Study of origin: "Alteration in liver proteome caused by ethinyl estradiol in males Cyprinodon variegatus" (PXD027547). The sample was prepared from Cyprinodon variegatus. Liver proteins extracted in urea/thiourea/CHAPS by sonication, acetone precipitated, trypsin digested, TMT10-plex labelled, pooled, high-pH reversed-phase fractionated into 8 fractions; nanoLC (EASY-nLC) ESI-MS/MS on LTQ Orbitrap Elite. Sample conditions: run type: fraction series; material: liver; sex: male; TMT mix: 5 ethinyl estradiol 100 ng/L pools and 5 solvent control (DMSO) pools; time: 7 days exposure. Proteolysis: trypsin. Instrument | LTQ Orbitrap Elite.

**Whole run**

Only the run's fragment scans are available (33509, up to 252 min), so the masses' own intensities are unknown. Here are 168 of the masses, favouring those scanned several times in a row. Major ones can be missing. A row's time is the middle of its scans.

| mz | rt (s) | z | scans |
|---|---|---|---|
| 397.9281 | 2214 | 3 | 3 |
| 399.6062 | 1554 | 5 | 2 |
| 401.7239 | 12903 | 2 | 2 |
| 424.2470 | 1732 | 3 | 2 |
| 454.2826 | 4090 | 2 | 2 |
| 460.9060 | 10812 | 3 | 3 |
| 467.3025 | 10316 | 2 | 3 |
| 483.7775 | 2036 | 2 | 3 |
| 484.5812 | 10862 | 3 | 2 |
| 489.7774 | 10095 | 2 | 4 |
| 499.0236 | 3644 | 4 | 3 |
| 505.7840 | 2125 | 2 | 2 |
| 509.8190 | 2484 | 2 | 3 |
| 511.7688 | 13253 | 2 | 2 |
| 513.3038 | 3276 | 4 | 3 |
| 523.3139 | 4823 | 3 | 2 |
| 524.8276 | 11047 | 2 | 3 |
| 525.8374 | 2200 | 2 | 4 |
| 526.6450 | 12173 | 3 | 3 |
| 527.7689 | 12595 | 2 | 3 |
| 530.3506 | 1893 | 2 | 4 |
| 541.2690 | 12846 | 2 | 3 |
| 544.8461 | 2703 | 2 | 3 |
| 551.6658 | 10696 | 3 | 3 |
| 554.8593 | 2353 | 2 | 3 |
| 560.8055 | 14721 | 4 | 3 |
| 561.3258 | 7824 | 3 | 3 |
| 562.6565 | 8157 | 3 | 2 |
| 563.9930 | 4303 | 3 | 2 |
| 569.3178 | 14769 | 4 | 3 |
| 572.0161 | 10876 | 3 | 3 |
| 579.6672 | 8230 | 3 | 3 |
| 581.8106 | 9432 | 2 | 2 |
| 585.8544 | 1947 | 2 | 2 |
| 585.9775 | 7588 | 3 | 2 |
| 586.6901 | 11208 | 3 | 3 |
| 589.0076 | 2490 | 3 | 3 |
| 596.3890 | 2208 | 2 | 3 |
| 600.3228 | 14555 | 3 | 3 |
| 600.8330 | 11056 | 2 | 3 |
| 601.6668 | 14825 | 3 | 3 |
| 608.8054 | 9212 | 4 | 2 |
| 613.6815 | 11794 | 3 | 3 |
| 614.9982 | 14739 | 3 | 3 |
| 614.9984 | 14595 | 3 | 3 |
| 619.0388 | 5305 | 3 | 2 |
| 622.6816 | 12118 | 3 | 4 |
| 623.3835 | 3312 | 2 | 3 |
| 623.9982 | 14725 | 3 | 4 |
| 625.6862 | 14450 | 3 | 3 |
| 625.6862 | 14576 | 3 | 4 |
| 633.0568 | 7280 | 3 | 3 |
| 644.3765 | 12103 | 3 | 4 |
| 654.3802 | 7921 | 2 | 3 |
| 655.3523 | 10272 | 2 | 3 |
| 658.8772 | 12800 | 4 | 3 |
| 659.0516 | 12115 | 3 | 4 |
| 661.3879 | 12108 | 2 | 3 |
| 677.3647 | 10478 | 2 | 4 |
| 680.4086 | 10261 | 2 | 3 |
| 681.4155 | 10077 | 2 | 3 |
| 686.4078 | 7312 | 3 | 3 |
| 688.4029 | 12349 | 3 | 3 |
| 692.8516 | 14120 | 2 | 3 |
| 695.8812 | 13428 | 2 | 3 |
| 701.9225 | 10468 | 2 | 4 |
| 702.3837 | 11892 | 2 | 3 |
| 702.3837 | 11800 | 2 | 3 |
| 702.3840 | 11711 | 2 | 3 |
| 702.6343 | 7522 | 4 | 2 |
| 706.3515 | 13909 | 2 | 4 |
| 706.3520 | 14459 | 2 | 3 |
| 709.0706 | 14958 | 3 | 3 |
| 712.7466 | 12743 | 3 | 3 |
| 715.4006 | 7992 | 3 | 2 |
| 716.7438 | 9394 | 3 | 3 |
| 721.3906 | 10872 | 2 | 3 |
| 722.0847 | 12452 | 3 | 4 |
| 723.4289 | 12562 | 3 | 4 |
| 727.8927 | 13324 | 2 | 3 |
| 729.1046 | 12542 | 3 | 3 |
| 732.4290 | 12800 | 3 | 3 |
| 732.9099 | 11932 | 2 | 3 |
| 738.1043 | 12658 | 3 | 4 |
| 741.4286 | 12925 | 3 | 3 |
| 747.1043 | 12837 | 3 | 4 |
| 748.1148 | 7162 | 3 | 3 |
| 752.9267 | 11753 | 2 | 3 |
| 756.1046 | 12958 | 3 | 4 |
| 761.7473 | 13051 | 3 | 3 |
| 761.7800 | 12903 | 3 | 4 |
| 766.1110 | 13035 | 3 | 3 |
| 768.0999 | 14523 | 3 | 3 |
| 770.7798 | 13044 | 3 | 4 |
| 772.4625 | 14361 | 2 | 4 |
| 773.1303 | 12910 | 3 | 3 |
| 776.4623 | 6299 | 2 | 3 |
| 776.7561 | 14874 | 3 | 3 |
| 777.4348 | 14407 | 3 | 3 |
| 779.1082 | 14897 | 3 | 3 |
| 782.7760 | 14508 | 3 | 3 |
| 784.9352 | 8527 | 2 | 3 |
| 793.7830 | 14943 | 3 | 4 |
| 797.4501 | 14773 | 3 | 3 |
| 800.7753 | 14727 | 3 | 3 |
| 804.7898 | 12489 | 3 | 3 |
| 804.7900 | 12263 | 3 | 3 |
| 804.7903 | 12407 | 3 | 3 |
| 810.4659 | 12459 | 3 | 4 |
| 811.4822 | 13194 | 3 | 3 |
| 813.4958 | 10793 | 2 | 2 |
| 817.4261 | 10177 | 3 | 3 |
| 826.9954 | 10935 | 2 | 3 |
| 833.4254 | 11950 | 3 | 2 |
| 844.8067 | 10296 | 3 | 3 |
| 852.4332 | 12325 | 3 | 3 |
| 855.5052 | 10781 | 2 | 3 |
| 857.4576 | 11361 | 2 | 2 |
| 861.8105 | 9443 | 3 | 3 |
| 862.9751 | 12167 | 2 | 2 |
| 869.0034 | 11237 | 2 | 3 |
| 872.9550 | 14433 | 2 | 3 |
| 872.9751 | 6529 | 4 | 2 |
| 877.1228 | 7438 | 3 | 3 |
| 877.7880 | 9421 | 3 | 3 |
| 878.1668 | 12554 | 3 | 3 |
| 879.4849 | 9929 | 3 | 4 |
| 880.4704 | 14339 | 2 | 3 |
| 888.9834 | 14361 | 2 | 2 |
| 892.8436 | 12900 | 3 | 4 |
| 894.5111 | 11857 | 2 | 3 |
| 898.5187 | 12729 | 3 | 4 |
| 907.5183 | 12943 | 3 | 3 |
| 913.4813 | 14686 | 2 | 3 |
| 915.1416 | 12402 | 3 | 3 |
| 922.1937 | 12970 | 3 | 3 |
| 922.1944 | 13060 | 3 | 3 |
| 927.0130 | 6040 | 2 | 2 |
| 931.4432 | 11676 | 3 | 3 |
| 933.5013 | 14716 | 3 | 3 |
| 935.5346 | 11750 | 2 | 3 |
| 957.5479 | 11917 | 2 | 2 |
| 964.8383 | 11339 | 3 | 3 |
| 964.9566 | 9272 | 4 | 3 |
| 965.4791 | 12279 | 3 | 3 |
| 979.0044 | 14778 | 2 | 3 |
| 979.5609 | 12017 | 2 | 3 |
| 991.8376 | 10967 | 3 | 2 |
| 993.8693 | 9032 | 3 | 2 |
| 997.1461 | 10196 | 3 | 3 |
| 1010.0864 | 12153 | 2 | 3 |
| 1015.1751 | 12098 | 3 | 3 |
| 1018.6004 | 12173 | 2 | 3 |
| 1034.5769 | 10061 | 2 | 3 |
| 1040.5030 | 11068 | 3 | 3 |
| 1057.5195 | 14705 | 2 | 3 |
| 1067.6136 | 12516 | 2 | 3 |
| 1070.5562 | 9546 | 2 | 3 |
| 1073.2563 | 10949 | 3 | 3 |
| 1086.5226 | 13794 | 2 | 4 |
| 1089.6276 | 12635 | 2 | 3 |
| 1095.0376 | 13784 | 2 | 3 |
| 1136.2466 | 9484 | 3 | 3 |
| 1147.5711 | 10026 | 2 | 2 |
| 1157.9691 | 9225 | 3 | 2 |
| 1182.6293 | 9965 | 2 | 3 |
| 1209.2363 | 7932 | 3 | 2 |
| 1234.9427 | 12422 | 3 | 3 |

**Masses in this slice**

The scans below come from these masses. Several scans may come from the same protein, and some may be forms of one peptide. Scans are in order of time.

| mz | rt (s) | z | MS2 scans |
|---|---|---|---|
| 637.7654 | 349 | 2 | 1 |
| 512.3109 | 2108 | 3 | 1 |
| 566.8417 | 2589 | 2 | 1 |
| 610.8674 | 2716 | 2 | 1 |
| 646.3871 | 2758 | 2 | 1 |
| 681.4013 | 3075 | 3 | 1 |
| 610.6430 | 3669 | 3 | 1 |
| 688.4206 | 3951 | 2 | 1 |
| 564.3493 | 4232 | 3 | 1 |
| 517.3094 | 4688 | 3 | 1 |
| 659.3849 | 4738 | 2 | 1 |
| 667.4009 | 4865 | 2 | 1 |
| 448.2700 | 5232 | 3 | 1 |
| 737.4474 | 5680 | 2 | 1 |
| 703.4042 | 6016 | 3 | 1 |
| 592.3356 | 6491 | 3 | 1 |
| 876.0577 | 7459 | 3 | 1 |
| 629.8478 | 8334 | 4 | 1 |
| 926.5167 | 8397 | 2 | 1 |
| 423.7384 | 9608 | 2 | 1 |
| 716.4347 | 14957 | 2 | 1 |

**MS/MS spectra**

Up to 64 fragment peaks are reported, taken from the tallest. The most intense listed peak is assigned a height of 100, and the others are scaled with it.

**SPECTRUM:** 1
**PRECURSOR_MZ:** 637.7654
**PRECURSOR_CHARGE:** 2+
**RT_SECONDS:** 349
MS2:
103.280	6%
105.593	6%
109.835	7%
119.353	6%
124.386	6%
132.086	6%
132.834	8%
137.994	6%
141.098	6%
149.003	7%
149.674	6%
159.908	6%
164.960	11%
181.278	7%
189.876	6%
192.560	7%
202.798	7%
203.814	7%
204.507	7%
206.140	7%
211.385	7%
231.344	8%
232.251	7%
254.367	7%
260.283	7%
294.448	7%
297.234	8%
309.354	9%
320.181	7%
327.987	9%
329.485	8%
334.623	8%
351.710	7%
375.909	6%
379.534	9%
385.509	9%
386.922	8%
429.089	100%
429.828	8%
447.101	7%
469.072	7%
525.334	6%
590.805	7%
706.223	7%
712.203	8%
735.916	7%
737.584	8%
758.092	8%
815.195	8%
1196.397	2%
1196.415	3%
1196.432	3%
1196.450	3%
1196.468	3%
Top hit: not identified

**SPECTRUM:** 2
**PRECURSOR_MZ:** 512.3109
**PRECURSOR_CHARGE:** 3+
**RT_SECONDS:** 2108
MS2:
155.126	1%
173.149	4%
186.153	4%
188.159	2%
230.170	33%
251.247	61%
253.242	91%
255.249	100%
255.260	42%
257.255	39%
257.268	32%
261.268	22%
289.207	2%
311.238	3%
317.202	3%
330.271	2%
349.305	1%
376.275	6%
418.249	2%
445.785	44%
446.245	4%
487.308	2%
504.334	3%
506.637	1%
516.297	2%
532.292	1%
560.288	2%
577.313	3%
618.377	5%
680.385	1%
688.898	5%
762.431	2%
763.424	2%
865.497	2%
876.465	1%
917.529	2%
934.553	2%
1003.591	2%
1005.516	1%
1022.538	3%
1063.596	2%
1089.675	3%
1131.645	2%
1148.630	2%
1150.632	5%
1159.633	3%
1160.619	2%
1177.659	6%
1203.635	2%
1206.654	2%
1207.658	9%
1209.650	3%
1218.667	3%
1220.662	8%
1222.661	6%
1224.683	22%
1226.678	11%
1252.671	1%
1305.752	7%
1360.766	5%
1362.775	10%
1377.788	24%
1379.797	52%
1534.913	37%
Top hit: [+229.1629]-SENK[+229.1629]NQK[+229.1629] (very likely)
From: Organic cation transporter-like protein 2 (A0A3Q2DRY5)
Identified fragments: whole tag 230.170; a1 289.207; b1 317.202; y1 376.275; a2 418.249; b2 446.245; y2-NH3 487.308; y2 504.334; parent-NH3+++ 506.637; b5++ 516.297; a3 532.292; b3 560.288; y3 618.377; y5 1089.675; parent 1534.913

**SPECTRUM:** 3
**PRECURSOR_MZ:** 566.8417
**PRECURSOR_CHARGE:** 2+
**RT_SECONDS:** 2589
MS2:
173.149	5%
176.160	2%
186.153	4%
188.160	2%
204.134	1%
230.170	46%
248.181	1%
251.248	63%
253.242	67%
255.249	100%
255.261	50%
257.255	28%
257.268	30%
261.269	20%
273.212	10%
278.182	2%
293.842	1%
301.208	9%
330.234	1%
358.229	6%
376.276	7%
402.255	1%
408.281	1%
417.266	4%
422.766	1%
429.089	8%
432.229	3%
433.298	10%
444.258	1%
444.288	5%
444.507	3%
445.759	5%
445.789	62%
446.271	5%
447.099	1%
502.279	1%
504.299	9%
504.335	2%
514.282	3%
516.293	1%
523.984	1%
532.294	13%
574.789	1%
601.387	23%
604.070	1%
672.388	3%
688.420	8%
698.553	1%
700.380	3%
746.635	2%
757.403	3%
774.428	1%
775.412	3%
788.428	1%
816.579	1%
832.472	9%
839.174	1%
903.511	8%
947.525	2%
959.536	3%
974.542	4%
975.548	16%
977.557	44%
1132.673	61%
Top hit: [+229.1629]-AGSSPAGK[+229.1629] (very likely)
From: 26S proteasome non-ATPase regulatory subunit 1 (A0A3Q2E1T3)
Identified fragments: whole tag 230.170; a1 273.212; b1 301.208; a2 330.234; b2 358.229; y1 376.276; a3 417.266; y2 433.298; a4 504.299; y3 504.335; b4-H2O 514.282; b4 532.294; y4 601.387; a6 672.388; y5 688.420; b6 700.380; b7 757.403; y7 832.472; parent 1132.673

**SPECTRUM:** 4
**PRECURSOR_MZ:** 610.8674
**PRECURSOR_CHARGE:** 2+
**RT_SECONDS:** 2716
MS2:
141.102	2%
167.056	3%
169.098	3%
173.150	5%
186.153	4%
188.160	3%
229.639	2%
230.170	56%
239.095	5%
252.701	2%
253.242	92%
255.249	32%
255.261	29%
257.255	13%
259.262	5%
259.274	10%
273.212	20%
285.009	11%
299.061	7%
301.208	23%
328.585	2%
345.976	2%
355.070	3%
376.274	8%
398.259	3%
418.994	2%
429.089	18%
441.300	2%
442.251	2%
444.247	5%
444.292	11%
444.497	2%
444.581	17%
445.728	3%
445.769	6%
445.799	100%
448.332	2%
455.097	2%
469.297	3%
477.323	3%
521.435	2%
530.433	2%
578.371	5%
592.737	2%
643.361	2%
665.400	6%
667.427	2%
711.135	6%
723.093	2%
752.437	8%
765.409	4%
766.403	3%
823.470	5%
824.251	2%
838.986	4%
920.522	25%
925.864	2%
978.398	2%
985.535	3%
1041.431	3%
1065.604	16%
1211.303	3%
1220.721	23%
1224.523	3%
Top hit: [+229.1629]-APASSTTK[+229.1629] (near certain)
From: Organic cation transporter-like protein 2 (A0A3Q2DRY5)
Identified fragments: whole tag 230.170; a1 273.212; b1 301.208; y1 376.274; b2 398.259; a3 441.300; b3 469.297; y2 477.323; y3 578.371; b5 643.361; y4 665.400; y5 752.437; y6 823.470; y7 920.522; parent 1220.721

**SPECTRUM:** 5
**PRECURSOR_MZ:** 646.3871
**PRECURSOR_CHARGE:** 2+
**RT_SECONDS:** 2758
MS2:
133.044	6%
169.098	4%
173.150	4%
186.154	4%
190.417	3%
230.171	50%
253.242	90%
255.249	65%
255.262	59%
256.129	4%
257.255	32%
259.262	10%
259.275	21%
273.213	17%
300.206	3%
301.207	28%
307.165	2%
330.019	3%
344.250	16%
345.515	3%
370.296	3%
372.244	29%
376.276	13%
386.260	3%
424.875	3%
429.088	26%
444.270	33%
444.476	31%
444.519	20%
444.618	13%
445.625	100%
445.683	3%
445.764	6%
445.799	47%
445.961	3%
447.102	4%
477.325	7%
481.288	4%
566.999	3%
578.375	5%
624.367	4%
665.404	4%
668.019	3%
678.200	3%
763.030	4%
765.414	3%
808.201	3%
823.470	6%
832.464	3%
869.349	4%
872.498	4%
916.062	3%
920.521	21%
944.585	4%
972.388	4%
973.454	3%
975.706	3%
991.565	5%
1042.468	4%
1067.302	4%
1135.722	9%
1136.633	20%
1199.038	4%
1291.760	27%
Against scan 4, the neutral mass is about 71.04 Da heavier. Recurring here: that scan's b1, y1, y2, y3, y4, y6 and y7.
Top hit: [+229.1629]-AAPASSTTK[+229.1629] (near certain)
From: Organic cation transporter-like protein 2 (A0A3Q2DRY5)
Identified fragments: whole tag 230.171; a1 273.213; b1 301.207; a2 344.250; b2 372.244; y1 376.276; y2 477.325; y3 578.375; y4 665.404; y6 823.470; y7 920.521; y8 991.565; parent 1291.760

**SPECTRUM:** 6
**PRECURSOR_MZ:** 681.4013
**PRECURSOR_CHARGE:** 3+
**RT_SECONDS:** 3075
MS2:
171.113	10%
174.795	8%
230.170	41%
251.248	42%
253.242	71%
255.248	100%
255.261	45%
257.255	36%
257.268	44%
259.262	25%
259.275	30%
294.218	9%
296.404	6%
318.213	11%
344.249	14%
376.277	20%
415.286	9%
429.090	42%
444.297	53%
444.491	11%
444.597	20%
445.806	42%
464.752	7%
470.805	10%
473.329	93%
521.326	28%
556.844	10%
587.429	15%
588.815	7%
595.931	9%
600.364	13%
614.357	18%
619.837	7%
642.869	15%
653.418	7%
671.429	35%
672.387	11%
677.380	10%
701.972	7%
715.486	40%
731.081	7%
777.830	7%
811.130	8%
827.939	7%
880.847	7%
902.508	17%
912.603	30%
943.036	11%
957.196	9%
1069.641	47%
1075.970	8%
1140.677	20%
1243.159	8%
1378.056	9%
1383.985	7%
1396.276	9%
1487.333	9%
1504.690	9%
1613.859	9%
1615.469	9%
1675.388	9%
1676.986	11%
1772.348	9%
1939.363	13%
Top hit: [+229.1629]-K[+229.1629]QPQEASGSPTPK[+229.1629] (near certain)
From: High mobility group protein HMG-I/HMG-Y (A0A3Q2DJH8)
Identified fragments: whole tag 230.170; b1++ 294.218; y1 376.277; b4++ 470.805; y2 473.329; b1 587.429; b7++ 614.357; b8++ 642.869; y4-H2O 653.418; y4 671.429; b9-H2O++ 677.380; b2 715.486; y7 902.508; b5 1069.641; b6 1140.677

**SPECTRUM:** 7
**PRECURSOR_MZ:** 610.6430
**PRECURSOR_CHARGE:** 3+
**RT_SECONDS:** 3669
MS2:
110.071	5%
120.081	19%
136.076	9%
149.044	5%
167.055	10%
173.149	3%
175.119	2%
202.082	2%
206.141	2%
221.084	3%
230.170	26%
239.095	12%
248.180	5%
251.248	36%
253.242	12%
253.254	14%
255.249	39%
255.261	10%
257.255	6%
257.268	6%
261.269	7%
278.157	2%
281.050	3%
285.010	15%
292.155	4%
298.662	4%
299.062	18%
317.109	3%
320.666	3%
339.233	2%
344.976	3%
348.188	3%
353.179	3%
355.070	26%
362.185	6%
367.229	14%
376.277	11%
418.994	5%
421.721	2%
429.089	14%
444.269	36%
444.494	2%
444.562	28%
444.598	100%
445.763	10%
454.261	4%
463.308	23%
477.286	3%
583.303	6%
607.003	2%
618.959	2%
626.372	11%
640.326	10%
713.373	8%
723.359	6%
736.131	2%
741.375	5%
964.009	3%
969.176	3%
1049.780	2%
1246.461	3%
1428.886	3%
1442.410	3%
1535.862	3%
Top hit: [+229.1629]-HSEGTFSNDYSK[+229.1629] (near certain)
From: Glucagon a (A0A3Q2GHH2)
Identified fragments: imm H 110.071; imm F 120.081; imm Y 136.076; whole tag 230.170; b3++ 292.155; internal-SND 317.109; b4++ 320.666; a1 339.233; b5-H2O++ 362.185; b1 367.229; y1 376.277; b2 454.261; y2 463.308; b3 583.303; y3 626.372; b4 640.326; a5 713.373; b5-H2O 723.359; b5 741.375

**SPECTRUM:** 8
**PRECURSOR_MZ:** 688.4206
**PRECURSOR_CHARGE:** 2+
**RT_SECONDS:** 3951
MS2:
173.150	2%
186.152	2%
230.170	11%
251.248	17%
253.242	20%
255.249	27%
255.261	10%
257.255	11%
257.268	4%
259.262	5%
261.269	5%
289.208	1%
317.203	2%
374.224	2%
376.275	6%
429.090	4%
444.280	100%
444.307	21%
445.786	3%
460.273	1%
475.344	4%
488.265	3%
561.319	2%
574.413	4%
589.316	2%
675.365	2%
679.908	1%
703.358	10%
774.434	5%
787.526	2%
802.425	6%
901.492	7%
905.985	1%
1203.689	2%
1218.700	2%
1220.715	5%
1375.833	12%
Top hit: [+229.1629]-SGNTNVVVK[+229.1629] (near certain)
From: Retinol dehydrogenase 12-like (A0A3Q2E8M3)
Identified fragments: whole tag 230.170; a1 289.208; b1 317.203; b2 374.224; y1 376.275; a3 460.273; y2 475.344; b3 488.265; a4 561.319; y3 574.413; b4 589.316; a5 675.365; parent-NH3++ 679.908; b5 703.358; a6 774.434; y5 787.526; b6 802.425; b7 901.492; parent 1375.833

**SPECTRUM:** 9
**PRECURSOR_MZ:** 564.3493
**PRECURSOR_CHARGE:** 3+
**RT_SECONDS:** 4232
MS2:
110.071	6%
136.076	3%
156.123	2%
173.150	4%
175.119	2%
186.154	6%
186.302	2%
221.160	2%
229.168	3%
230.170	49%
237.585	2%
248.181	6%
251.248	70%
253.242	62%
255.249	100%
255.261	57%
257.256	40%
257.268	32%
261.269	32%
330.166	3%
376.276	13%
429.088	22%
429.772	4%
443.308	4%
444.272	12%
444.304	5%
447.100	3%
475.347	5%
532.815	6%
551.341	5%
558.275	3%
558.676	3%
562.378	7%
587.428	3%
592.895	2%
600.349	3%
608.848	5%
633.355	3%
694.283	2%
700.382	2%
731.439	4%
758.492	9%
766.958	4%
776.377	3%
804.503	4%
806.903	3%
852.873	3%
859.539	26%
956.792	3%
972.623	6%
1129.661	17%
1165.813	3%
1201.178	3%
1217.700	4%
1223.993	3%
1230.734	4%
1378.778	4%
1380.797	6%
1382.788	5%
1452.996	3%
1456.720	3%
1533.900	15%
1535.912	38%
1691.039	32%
Top hit: [+229.1629]-K[+229.1629]GNELESVK[+229.1629] (very likely)
From: cAMP-dependent protein kinase (A0A3Q2CJ34)
Identified fragments: whole tag 230.170; y1 376.276; b4++ 444.272; y2 475.347; parent-NH3+++ 558.676; y3 562.378; b1 587.428; b7++ 608.848; b3 758.492; y5 804.503; b6 1129.661; parent 1691.039

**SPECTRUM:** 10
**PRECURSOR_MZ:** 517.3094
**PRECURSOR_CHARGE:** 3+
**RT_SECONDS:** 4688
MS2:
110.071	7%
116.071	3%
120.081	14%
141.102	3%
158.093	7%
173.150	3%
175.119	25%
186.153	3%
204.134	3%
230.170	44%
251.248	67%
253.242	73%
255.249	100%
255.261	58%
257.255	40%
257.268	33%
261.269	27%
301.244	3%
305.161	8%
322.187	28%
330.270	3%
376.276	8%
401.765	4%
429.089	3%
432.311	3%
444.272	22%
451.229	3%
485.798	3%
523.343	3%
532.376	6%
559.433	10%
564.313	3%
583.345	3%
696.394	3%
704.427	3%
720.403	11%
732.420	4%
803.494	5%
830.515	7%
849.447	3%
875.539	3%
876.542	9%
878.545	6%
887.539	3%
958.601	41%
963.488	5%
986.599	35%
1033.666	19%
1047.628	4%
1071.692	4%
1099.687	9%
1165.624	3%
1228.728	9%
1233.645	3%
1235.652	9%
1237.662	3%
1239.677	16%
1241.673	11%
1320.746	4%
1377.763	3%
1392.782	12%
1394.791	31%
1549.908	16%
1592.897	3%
Top hit: [+229.1629]-K[+229.1629]NEGVIEFR (near certain)
From: Serine and arginine rich splicing factor 4 (A0A3Q2DQ99)
Identified fragments: imm F 120.081; y1-NH3 158.093; y1 175.119; whole tag 230.170; y2-NH3 305.161; y2 322.187; b4++ 444.272; y3 451.229; a1 559.433; y4 564.313; y6 720.403; b3 830.515; y7 849.447; b4 887.539; y8 963.488; b5 986.599; a6 1071.692; b6 1099.687; b7 1228.728; parent 1549.908

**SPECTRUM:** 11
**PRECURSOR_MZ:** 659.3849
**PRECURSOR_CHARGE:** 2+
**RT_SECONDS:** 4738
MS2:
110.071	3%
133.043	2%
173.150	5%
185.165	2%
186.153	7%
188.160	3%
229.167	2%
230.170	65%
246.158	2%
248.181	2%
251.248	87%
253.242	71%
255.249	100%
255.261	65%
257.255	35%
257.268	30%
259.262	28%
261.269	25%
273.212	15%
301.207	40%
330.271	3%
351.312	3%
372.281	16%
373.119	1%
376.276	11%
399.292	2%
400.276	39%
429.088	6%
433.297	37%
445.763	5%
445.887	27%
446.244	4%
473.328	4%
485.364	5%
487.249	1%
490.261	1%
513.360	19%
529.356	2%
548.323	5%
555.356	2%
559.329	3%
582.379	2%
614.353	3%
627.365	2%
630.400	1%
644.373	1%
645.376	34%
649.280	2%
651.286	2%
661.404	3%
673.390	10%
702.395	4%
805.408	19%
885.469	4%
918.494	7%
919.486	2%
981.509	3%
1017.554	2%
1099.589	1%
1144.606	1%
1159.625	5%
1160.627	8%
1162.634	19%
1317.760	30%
Top hit: [+229.1629]-AVIC[+57.0215]PDGK[+229.1629] (near certain)
From: Granulin b (A0A3Q2DTQ9)
Identified fragments: imm C(cam) 133.043; whole tag 230.170; a1 273.212; b1 301.207; a2 372.281; internal-C[+57.0215]PD 373.119; y1 376.276; b2 400.276; y2 433.297; a3 485.364; b3 513.360; y3 548.323; y4-H2O 627.365; y4 645.376; b4 673.390; y5 805.408; b6 885.469; y6 918.494; y7 1017.554; parent 1317.760

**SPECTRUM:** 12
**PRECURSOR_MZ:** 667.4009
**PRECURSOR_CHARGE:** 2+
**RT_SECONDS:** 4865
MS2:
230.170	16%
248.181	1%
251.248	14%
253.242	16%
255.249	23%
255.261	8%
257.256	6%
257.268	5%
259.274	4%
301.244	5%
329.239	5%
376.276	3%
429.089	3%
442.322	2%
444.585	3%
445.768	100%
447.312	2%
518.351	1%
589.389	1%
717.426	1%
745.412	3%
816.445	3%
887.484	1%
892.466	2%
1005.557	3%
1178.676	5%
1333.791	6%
Top hit: [+229.1629]-VLDAM[+57.0215]AAK[+229.1629] (long shot)
From: Glucagon a (A0A3Q2GHH2), if the peptide is right
Identified fragments: whole tag 230.170; a1 301.244; b1 329.239; y1 376.276; b2 442.322; y2 447.312; y3 518.351; b5 816.445; b6 887.484; y6 892.466; y7 1005.557; parent 1333.791

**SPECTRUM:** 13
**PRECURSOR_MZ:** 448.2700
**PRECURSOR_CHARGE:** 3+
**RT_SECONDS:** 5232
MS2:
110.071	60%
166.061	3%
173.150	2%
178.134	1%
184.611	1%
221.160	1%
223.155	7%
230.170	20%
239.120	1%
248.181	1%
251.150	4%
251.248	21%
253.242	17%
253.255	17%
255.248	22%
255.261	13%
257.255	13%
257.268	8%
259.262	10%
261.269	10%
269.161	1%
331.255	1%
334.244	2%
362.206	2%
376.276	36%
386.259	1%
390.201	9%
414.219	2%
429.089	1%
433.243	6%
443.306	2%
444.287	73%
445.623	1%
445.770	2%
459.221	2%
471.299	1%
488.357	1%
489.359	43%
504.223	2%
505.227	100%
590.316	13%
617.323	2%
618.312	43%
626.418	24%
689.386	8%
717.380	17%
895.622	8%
Top hit: [+229.1629]-C[+57.0215]DLVHLK[+229.1629] (near certain)
From: Granulin b (A0A3Q2DTQ9)
Identified fragments: imm H 110.071; internal-HL-CO 223.155; whole tag 230.170; internal-HL 251.150; a1 362.206; y1 376.276; b1 390.201; y2 489.359; b2 505.227; a3 590.316; b3 618.312; y3 626.418; a4 689.386; b4 717.380

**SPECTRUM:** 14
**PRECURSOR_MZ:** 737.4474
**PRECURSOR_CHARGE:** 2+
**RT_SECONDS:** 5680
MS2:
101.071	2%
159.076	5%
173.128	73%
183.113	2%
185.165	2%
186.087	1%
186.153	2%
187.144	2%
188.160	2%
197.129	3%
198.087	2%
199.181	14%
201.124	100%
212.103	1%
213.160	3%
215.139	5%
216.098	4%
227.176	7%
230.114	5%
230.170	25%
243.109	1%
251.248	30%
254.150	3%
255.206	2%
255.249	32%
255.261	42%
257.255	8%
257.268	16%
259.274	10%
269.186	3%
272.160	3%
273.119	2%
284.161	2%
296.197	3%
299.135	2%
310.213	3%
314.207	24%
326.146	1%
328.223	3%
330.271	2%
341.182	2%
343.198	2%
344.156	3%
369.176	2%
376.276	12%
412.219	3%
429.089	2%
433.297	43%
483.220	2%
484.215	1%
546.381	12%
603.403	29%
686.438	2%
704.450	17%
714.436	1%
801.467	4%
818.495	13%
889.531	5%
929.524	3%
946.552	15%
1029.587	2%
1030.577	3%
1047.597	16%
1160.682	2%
Top hit: TVLITGANTGIGK[+229.1629] (toss-up); else TVIITGANTGIGK[+229.1629] (toss-up)
Leucine and isoleucine cannot be told apart here.
From: Retinol dehydrogenase 12-like (A0A3Q2E8M3)
Identified fragments (first sequence): internal-TG 159.076; a2 173.128; b2-H2O 183.113; internal-VL-CO 185.165; internal-AN 186.087; internal-IT-CO 187.144; internal-IT-H2O 197.129; internal-NT-H2O 198.087; internal-LI-CO 199.181; b2 201.124; internal-TGA-H2O 212.103; internal-VL 213.160; internal-IT 215.139; internal-NT 216.098; internal-LI 227.176; internal-TGA 230.114; whole tag 230.170; internal-GAN 243.109; internal-ITG-H2O 254.150; internal-ITG 272.160; internal-NTG 273.119; b3-H2O 296.197; internal-LIT-H2O 310.213; b3 314.207; internal-LIT 328.223; internal-ITGA 343.198; internal-TGAN 344.156; y1 376.276; y2 433.297; y3 546.381; y4 603.403; y5-H2O 686.438; y5 704.450; y6-NH3 801.467; y6 818.495; y7 889.531; y8-NH3 929.524; y8 946.552; y9-H2O 1029.587; y9-NH3 1030.577; y9 1047.597; y10 1160.682

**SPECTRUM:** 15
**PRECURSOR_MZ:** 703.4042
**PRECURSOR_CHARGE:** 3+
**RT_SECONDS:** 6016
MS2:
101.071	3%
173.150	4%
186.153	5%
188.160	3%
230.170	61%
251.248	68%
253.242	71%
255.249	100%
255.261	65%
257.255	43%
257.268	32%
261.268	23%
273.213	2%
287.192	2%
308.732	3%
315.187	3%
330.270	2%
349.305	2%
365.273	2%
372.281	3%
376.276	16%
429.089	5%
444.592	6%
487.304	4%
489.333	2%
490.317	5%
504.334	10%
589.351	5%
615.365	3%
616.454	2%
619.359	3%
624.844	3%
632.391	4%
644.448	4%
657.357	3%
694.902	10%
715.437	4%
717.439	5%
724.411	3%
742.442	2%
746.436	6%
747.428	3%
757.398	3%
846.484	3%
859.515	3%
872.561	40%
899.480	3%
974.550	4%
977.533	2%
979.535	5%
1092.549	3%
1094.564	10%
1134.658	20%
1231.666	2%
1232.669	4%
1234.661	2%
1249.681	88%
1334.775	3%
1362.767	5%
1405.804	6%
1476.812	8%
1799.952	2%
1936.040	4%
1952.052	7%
Top hit: [+229.1629]-GK[+229.1629]IDFDDINQQK[+229.1629] (near certain)
From: Retinol dehydrogenase 12-like (A0A3Q2E8M3)
Identified fragments: imm Q 101.071; whole tag 230.170; b1 287.192; y1 376.276; y2-NH3 487.304; y2 504.334; y3-NH3 615.365; a2 616.454; y3 632.391; b2 644.448; y4 746.436; y5 859.515; b4 872.561; y6 974.550; b6 1134.658; b7-H2O 1231.666; b7 1249.681; a8 1334.775; b8 1362.767; b9 1476.812

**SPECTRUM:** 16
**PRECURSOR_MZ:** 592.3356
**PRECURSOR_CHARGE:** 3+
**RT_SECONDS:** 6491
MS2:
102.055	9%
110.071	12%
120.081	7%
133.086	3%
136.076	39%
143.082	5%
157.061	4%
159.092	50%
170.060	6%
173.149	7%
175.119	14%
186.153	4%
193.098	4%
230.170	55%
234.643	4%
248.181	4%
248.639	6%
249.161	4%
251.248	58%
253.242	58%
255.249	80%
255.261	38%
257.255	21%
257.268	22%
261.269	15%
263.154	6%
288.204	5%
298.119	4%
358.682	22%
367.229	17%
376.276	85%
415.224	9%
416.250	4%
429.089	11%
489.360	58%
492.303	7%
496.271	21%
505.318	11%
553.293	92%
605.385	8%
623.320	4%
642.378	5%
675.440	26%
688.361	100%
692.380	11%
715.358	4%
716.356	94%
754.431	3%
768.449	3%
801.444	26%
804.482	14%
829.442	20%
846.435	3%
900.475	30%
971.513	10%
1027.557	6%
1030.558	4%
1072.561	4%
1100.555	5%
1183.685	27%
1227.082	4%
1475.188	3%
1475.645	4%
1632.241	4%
Top hit: [+229.1629]-HEGYIAAEWIK[+229.1629] (near certain)
From: Ig-like domain-containing protein (A0A3Q2CJA8)
Identified fragments: imm E 102.055; imm H 110.071; imm Y 136.076; internal-AA 143.082; imm W 159.092; whole tag 230.170; b2++ 248.639; b4++ 358.682; b1 367.229; y1 376.276; b5++ 415.224; y2 489.360; b2 496.271; b3 553.293; y3 675.440; a4 688.361; b4 716.356; a5 801.444; y4 804.482; b5 829.442; b6 900.475; b7 971.513; a8 1072.561; b8 1100.555

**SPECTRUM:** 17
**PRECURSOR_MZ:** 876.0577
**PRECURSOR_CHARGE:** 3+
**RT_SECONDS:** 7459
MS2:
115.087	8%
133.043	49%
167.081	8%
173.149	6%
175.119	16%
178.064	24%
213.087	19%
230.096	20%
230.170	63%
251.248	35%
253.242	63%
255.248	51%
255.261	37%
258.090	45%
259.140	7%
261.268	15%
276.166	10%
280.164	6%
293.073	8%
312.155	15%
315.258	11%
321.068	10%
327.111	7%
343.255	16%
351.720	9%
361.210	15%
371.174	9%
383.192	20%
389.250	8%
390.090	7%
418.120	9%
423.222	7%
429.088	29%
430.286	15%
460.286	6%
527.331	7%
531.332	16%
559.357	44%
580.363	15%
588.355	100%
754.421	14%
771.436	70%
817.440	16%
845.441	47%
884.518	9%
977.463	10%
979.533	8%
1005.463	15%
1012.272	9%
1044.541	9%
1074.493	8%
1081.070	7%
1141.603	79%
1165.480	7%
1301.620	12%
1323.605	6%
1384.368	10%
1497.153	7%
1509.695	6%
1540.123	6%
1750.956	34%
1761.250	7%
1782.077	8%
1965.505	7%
Top hit: [+229.1629]-ISTGPC[+57.0215]C[+57.0215]C[+57.0215]C[+57.0215]C[+57.0215]PC[+57.0215]LPDVAITR (near certain)
From: Solute carrier family 51 member A (A0A3Q2DUE3)
Identified fragments: imm C(cam) 133.043; y1 175.119; whole tag 230.170; y2-NH3 259.140; y2 276.166; internal-PDV 312.155; a1 315.258; b1 343.255; internal-PC[+57.0215]L 371.174; internal-PDVA 383.192; y3 389.250; internal-PC[+57.0215]C[+57.0215] 418.120; b2 430.286; y4 460.286; b3 531.332; y5 559.357; b4 588.355; y7 771.436; a6 817.440; b6 845.441; y8 884.518; b7 1005.463; y9 1044.541; y10 1141.603; y11 1301.620

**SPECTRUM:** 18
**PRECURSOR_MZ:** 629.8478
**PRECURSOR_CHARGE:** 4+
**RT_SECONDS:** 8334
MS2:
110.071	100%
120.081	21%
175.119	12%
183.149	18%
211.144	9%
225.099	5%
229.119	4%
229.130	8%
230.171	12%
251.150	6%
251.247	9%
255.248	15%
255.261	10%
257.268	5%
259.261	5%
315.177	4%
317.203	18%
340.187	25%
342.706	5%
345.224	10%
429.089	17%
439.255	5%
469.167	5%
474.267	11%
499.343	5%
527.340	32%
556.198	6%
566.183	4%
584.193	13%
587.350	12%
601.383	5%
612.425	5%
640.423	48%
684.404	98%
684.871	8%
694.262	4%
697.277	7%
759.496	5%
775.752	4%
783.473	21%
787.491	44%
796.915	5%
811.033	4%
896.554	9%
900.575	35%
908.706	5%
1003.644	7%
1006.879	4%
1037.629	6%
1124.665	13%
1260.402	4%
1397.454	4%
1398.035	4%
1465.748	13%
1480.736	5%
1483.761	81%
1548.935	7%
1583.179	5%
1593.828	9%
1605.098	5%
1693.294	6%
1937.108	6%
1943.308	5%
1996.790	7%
Top hit: [+229.1629]-SPILFLHSEDDHLVPIEVAR (near certain)
From: Si:ch211-117n7.7 (A0A3Q2DRQ7)
Identified fragments: imm H 110.071; imm F 120.081; y1 175.119; internal-PI-CO 183.149; internal-PI 211.144; internal-HS 225.099; internal-EV 229.119; y2-NH3 229.130; whole tag 230.171; internal-LH 251.150; b1 317.203; internal-PIE 340.187; y6++ 342.706; y3 345.224; internal-VPIE 439.255; internal-HSED 469.167; y4 474.267; a3 499.343; b3 527.340; y5 587.350; a4 612.425; b4 640.423; y6 684.404; b10++ 684.871; a5 759.496; y7 783.473; b5 787.491; y8 896.554; b6 900.575; b7 1037.629; b8 1124.665; b11-H2O 1465.748; b11 1483.761

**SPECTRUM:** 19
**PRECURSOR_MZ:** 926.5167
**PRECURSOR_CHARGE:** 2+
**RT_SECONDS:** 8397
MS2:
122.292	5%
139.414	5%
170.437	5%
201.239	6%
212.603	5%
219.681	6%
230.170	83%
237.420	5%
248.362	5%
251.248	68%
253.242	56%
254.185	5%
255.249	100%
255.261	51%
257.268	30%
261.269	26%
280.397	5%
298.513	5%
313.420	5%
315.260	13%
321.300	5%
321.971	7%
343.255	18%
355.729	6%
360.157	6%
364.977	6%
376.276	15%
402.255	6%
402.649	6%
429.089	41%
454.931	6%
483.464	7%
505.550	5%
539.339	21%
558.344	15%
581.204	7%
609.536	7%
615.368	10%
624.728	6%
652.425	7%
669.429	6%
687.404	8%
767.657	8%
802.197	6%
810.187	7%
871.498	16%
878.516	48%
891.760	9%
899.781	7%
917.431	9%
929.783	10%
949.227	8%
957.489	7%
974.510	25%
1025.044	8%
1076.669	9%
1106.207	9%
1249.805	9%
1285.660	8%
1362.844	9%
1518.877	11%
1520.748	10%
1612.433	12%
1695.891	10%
Top hit: [+229.1629]-ITNGPFDPELYK[+229.1629] (near certain)
From: Proliferation-associated 2G4, a (A0A3Q2DKN0)
Identified fragments: whole tag 230.170; a1 315.260; b1 343.255; y1 376.276; y2 539.339; b3 558.344; b4 615.368; y3 652.425; y5 878.516; b7-NH3 957.489; b7 974.510

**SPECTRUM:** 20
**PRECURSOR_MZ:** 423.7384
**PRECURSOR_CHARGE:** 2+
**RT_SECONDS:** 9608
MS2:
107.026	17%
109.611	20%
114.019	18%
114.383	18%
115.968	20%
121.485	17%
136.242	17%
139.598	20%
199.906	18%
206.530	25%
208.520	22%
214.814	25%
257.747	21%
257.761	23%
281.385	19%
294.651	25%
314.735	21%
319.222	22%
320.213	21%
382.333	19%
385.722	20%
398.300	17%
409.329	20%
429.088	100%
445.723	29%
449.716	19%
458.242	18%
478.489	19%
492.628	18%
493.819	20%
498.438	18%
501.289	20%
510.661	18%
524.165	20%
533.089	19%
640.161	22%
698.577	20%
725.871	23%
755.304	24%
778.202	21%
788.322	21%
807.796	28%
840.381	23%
Top hit: unassigned

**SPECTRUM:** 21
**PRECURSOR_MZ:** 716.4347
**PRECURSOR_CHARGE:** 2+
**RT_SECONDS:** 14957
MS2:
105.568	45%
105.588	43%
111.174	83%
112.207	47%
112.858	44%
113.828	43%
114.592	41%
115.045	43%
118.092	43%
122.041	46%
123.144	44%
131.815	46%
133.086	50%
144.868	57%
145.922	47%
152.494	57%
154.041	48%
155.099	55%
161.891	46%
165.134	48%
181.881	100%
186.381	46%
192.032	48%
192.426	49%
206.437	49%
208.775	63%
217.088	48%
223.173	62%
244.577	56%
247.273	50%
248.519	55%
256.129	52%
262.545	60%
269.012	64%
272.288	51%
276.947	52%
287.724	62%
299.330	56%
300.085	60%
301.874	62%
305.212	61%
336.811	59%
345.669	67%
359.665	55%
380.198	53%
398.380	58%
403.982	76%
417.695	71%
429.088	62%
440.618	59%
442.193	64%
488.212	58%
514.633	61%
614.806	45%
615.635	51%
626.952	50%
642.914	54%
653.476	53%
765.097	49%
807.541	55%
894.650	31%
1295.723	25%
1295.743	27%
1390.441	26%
Top hit: no confident match

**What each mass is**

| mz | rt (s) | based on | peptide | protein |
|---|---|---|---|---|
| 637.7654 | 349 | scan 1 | unknown | - |
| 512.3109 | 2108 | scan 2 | [+229.1629]-SENK[+229.1629]NQK[+229.1629] | Organic cation transporter-like protein 2 (A0A3Q2DRY5) |
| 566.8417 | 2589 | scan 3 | [+229.1629]-AGSSPAGK[+229.1629] | 26S proteasome non-ATPase regulatory subunit 1 (A0A3Q2E1T3) |
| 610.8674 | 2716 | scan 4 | [+229.1629]-APASSTTK[+229.1629] | Organic cation transporter-like protein 2 (A0A3Q2DRY5) |
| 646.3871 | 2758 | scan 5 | [+229.1629]-AAPASSTTK[+229.1629] | Organic cation transporter-like protein 2 (A0A3Q2DRY5) |
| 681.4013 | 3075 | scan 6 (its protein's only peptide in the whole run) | [+229.1629]-K[+229.1629]QPQEASGSPTPK[+229.1629] | High mobility group protein HMG-I/HMG-Y (A0A3Q2DJH8) (rests on one peptide) |
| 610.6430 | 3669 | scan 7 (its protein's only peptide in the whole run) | [+229.1629]-HSEGTFSNDYSK[+229.1629] | Glucagon a (A0A3Q2GHH2) (rests on one peptide) |
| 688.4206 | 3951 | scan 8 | [+229.1629]-SGNTNVVVK[+229.1629] | Retinol dehydrogenase 12-like (A0A3Q2E8M3) |
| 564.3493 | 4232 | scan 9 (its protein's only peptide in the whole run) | [+229.1629]-K[+229.1629]GNELESVK[+229.1629] | cAMP-dependent protein kinase (A0A3Q2CJ34) (rests on one peptide) |
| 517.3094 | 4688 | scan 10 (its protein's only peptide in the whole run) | [+229.1629]-K[+229.1629]NEGVIEFR | Serine and arginine rich splicing factor 4 (A0A3Q2DQ99) (rests on one peptide) |
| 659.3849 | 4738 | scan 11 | [+229.1629]-AVIC[+57.0215]PDGK[+229.1629] | Granulin b (A0A3Q2DTQ9) |
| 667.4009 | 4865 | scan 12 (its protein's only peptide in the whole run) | [+229.1629]-VLDAM[+57.0215]AAK[+229.1629] (only a guess) | Glucagon a (A0A3Q2GHH2), if the peptide is right (rests on one peptide) |
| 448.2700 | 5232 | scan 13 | [+229.1629]-C[+57.0215]DLVHLK[+229.1629] | Granulin b (A0A3Q2DTQ9) |
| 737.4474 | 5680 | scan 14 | TVLITGANTGIGK[+229.1629] (I or L uncertain) | Retinol dehydrogenase 12-like (A0A3Q2E8M3) |
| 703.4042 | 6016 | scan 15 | [+229.1629]-GK[+229.1629]IDFDDINQQK[+229.1629] | Retinol dehydrogenase 12-like (A0A3Q2E8M3) |
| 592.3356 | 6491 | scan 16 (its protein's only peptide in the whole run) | [+229.1629]-HEGYIAAEWIK[+229.1629] | Ig-like domain-containing protein (A0A3Q2CJA8) (rests on one peptide) |
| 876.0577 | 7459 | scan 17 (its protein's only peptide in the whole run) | [+229.1629]-ISTGPC[+57.0215]C[+57.0215]C[+57.0215]C[+57.0215]C[+57.0215]PC[+57.0215]LPDVAITR | Solute carrier family 51 member A (A0A3Q2DUE3) (rests on one peptide) |
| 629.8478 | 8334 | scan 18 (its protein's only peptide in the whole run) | [+229.1629]-SPILFLHSEDDHLVPIEVAR | Si:ch211-117n7.7 (A0A3Q2DRQ7) (rests on one peptide) |
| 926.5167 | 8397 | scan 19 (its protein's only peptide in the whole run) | [+229.1629]-ITNGPFDPELYK[+229.1629] | Proliferation-associated 2G4, a (A0A3Q2DKN0) (rests on one peptide) |
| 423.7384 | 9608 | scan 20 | unknown | - |
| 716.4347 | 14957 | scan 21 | unknown | - |

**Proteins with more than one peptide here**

- Scans 2, 4 and 5: 3 peptides of Organic cation transporter-like protein 2 (A0A3Q2DRY5). These scans cover residues 9-17 and 214-220 of its 420 residues.
- Scans 8, 14 and 15: 3 peptides of Retinol dehydrogenase 12-like (A0A3Q2E8M3). These scans cover residues 50-62, 96-104 and 190-201 of its 331 residues.
- Scans 11 and 13: 2 peptides of Granulin b (A0A3Q2DTQ9). These scans cover residues 139-145 and 169-176 of its 766 residues.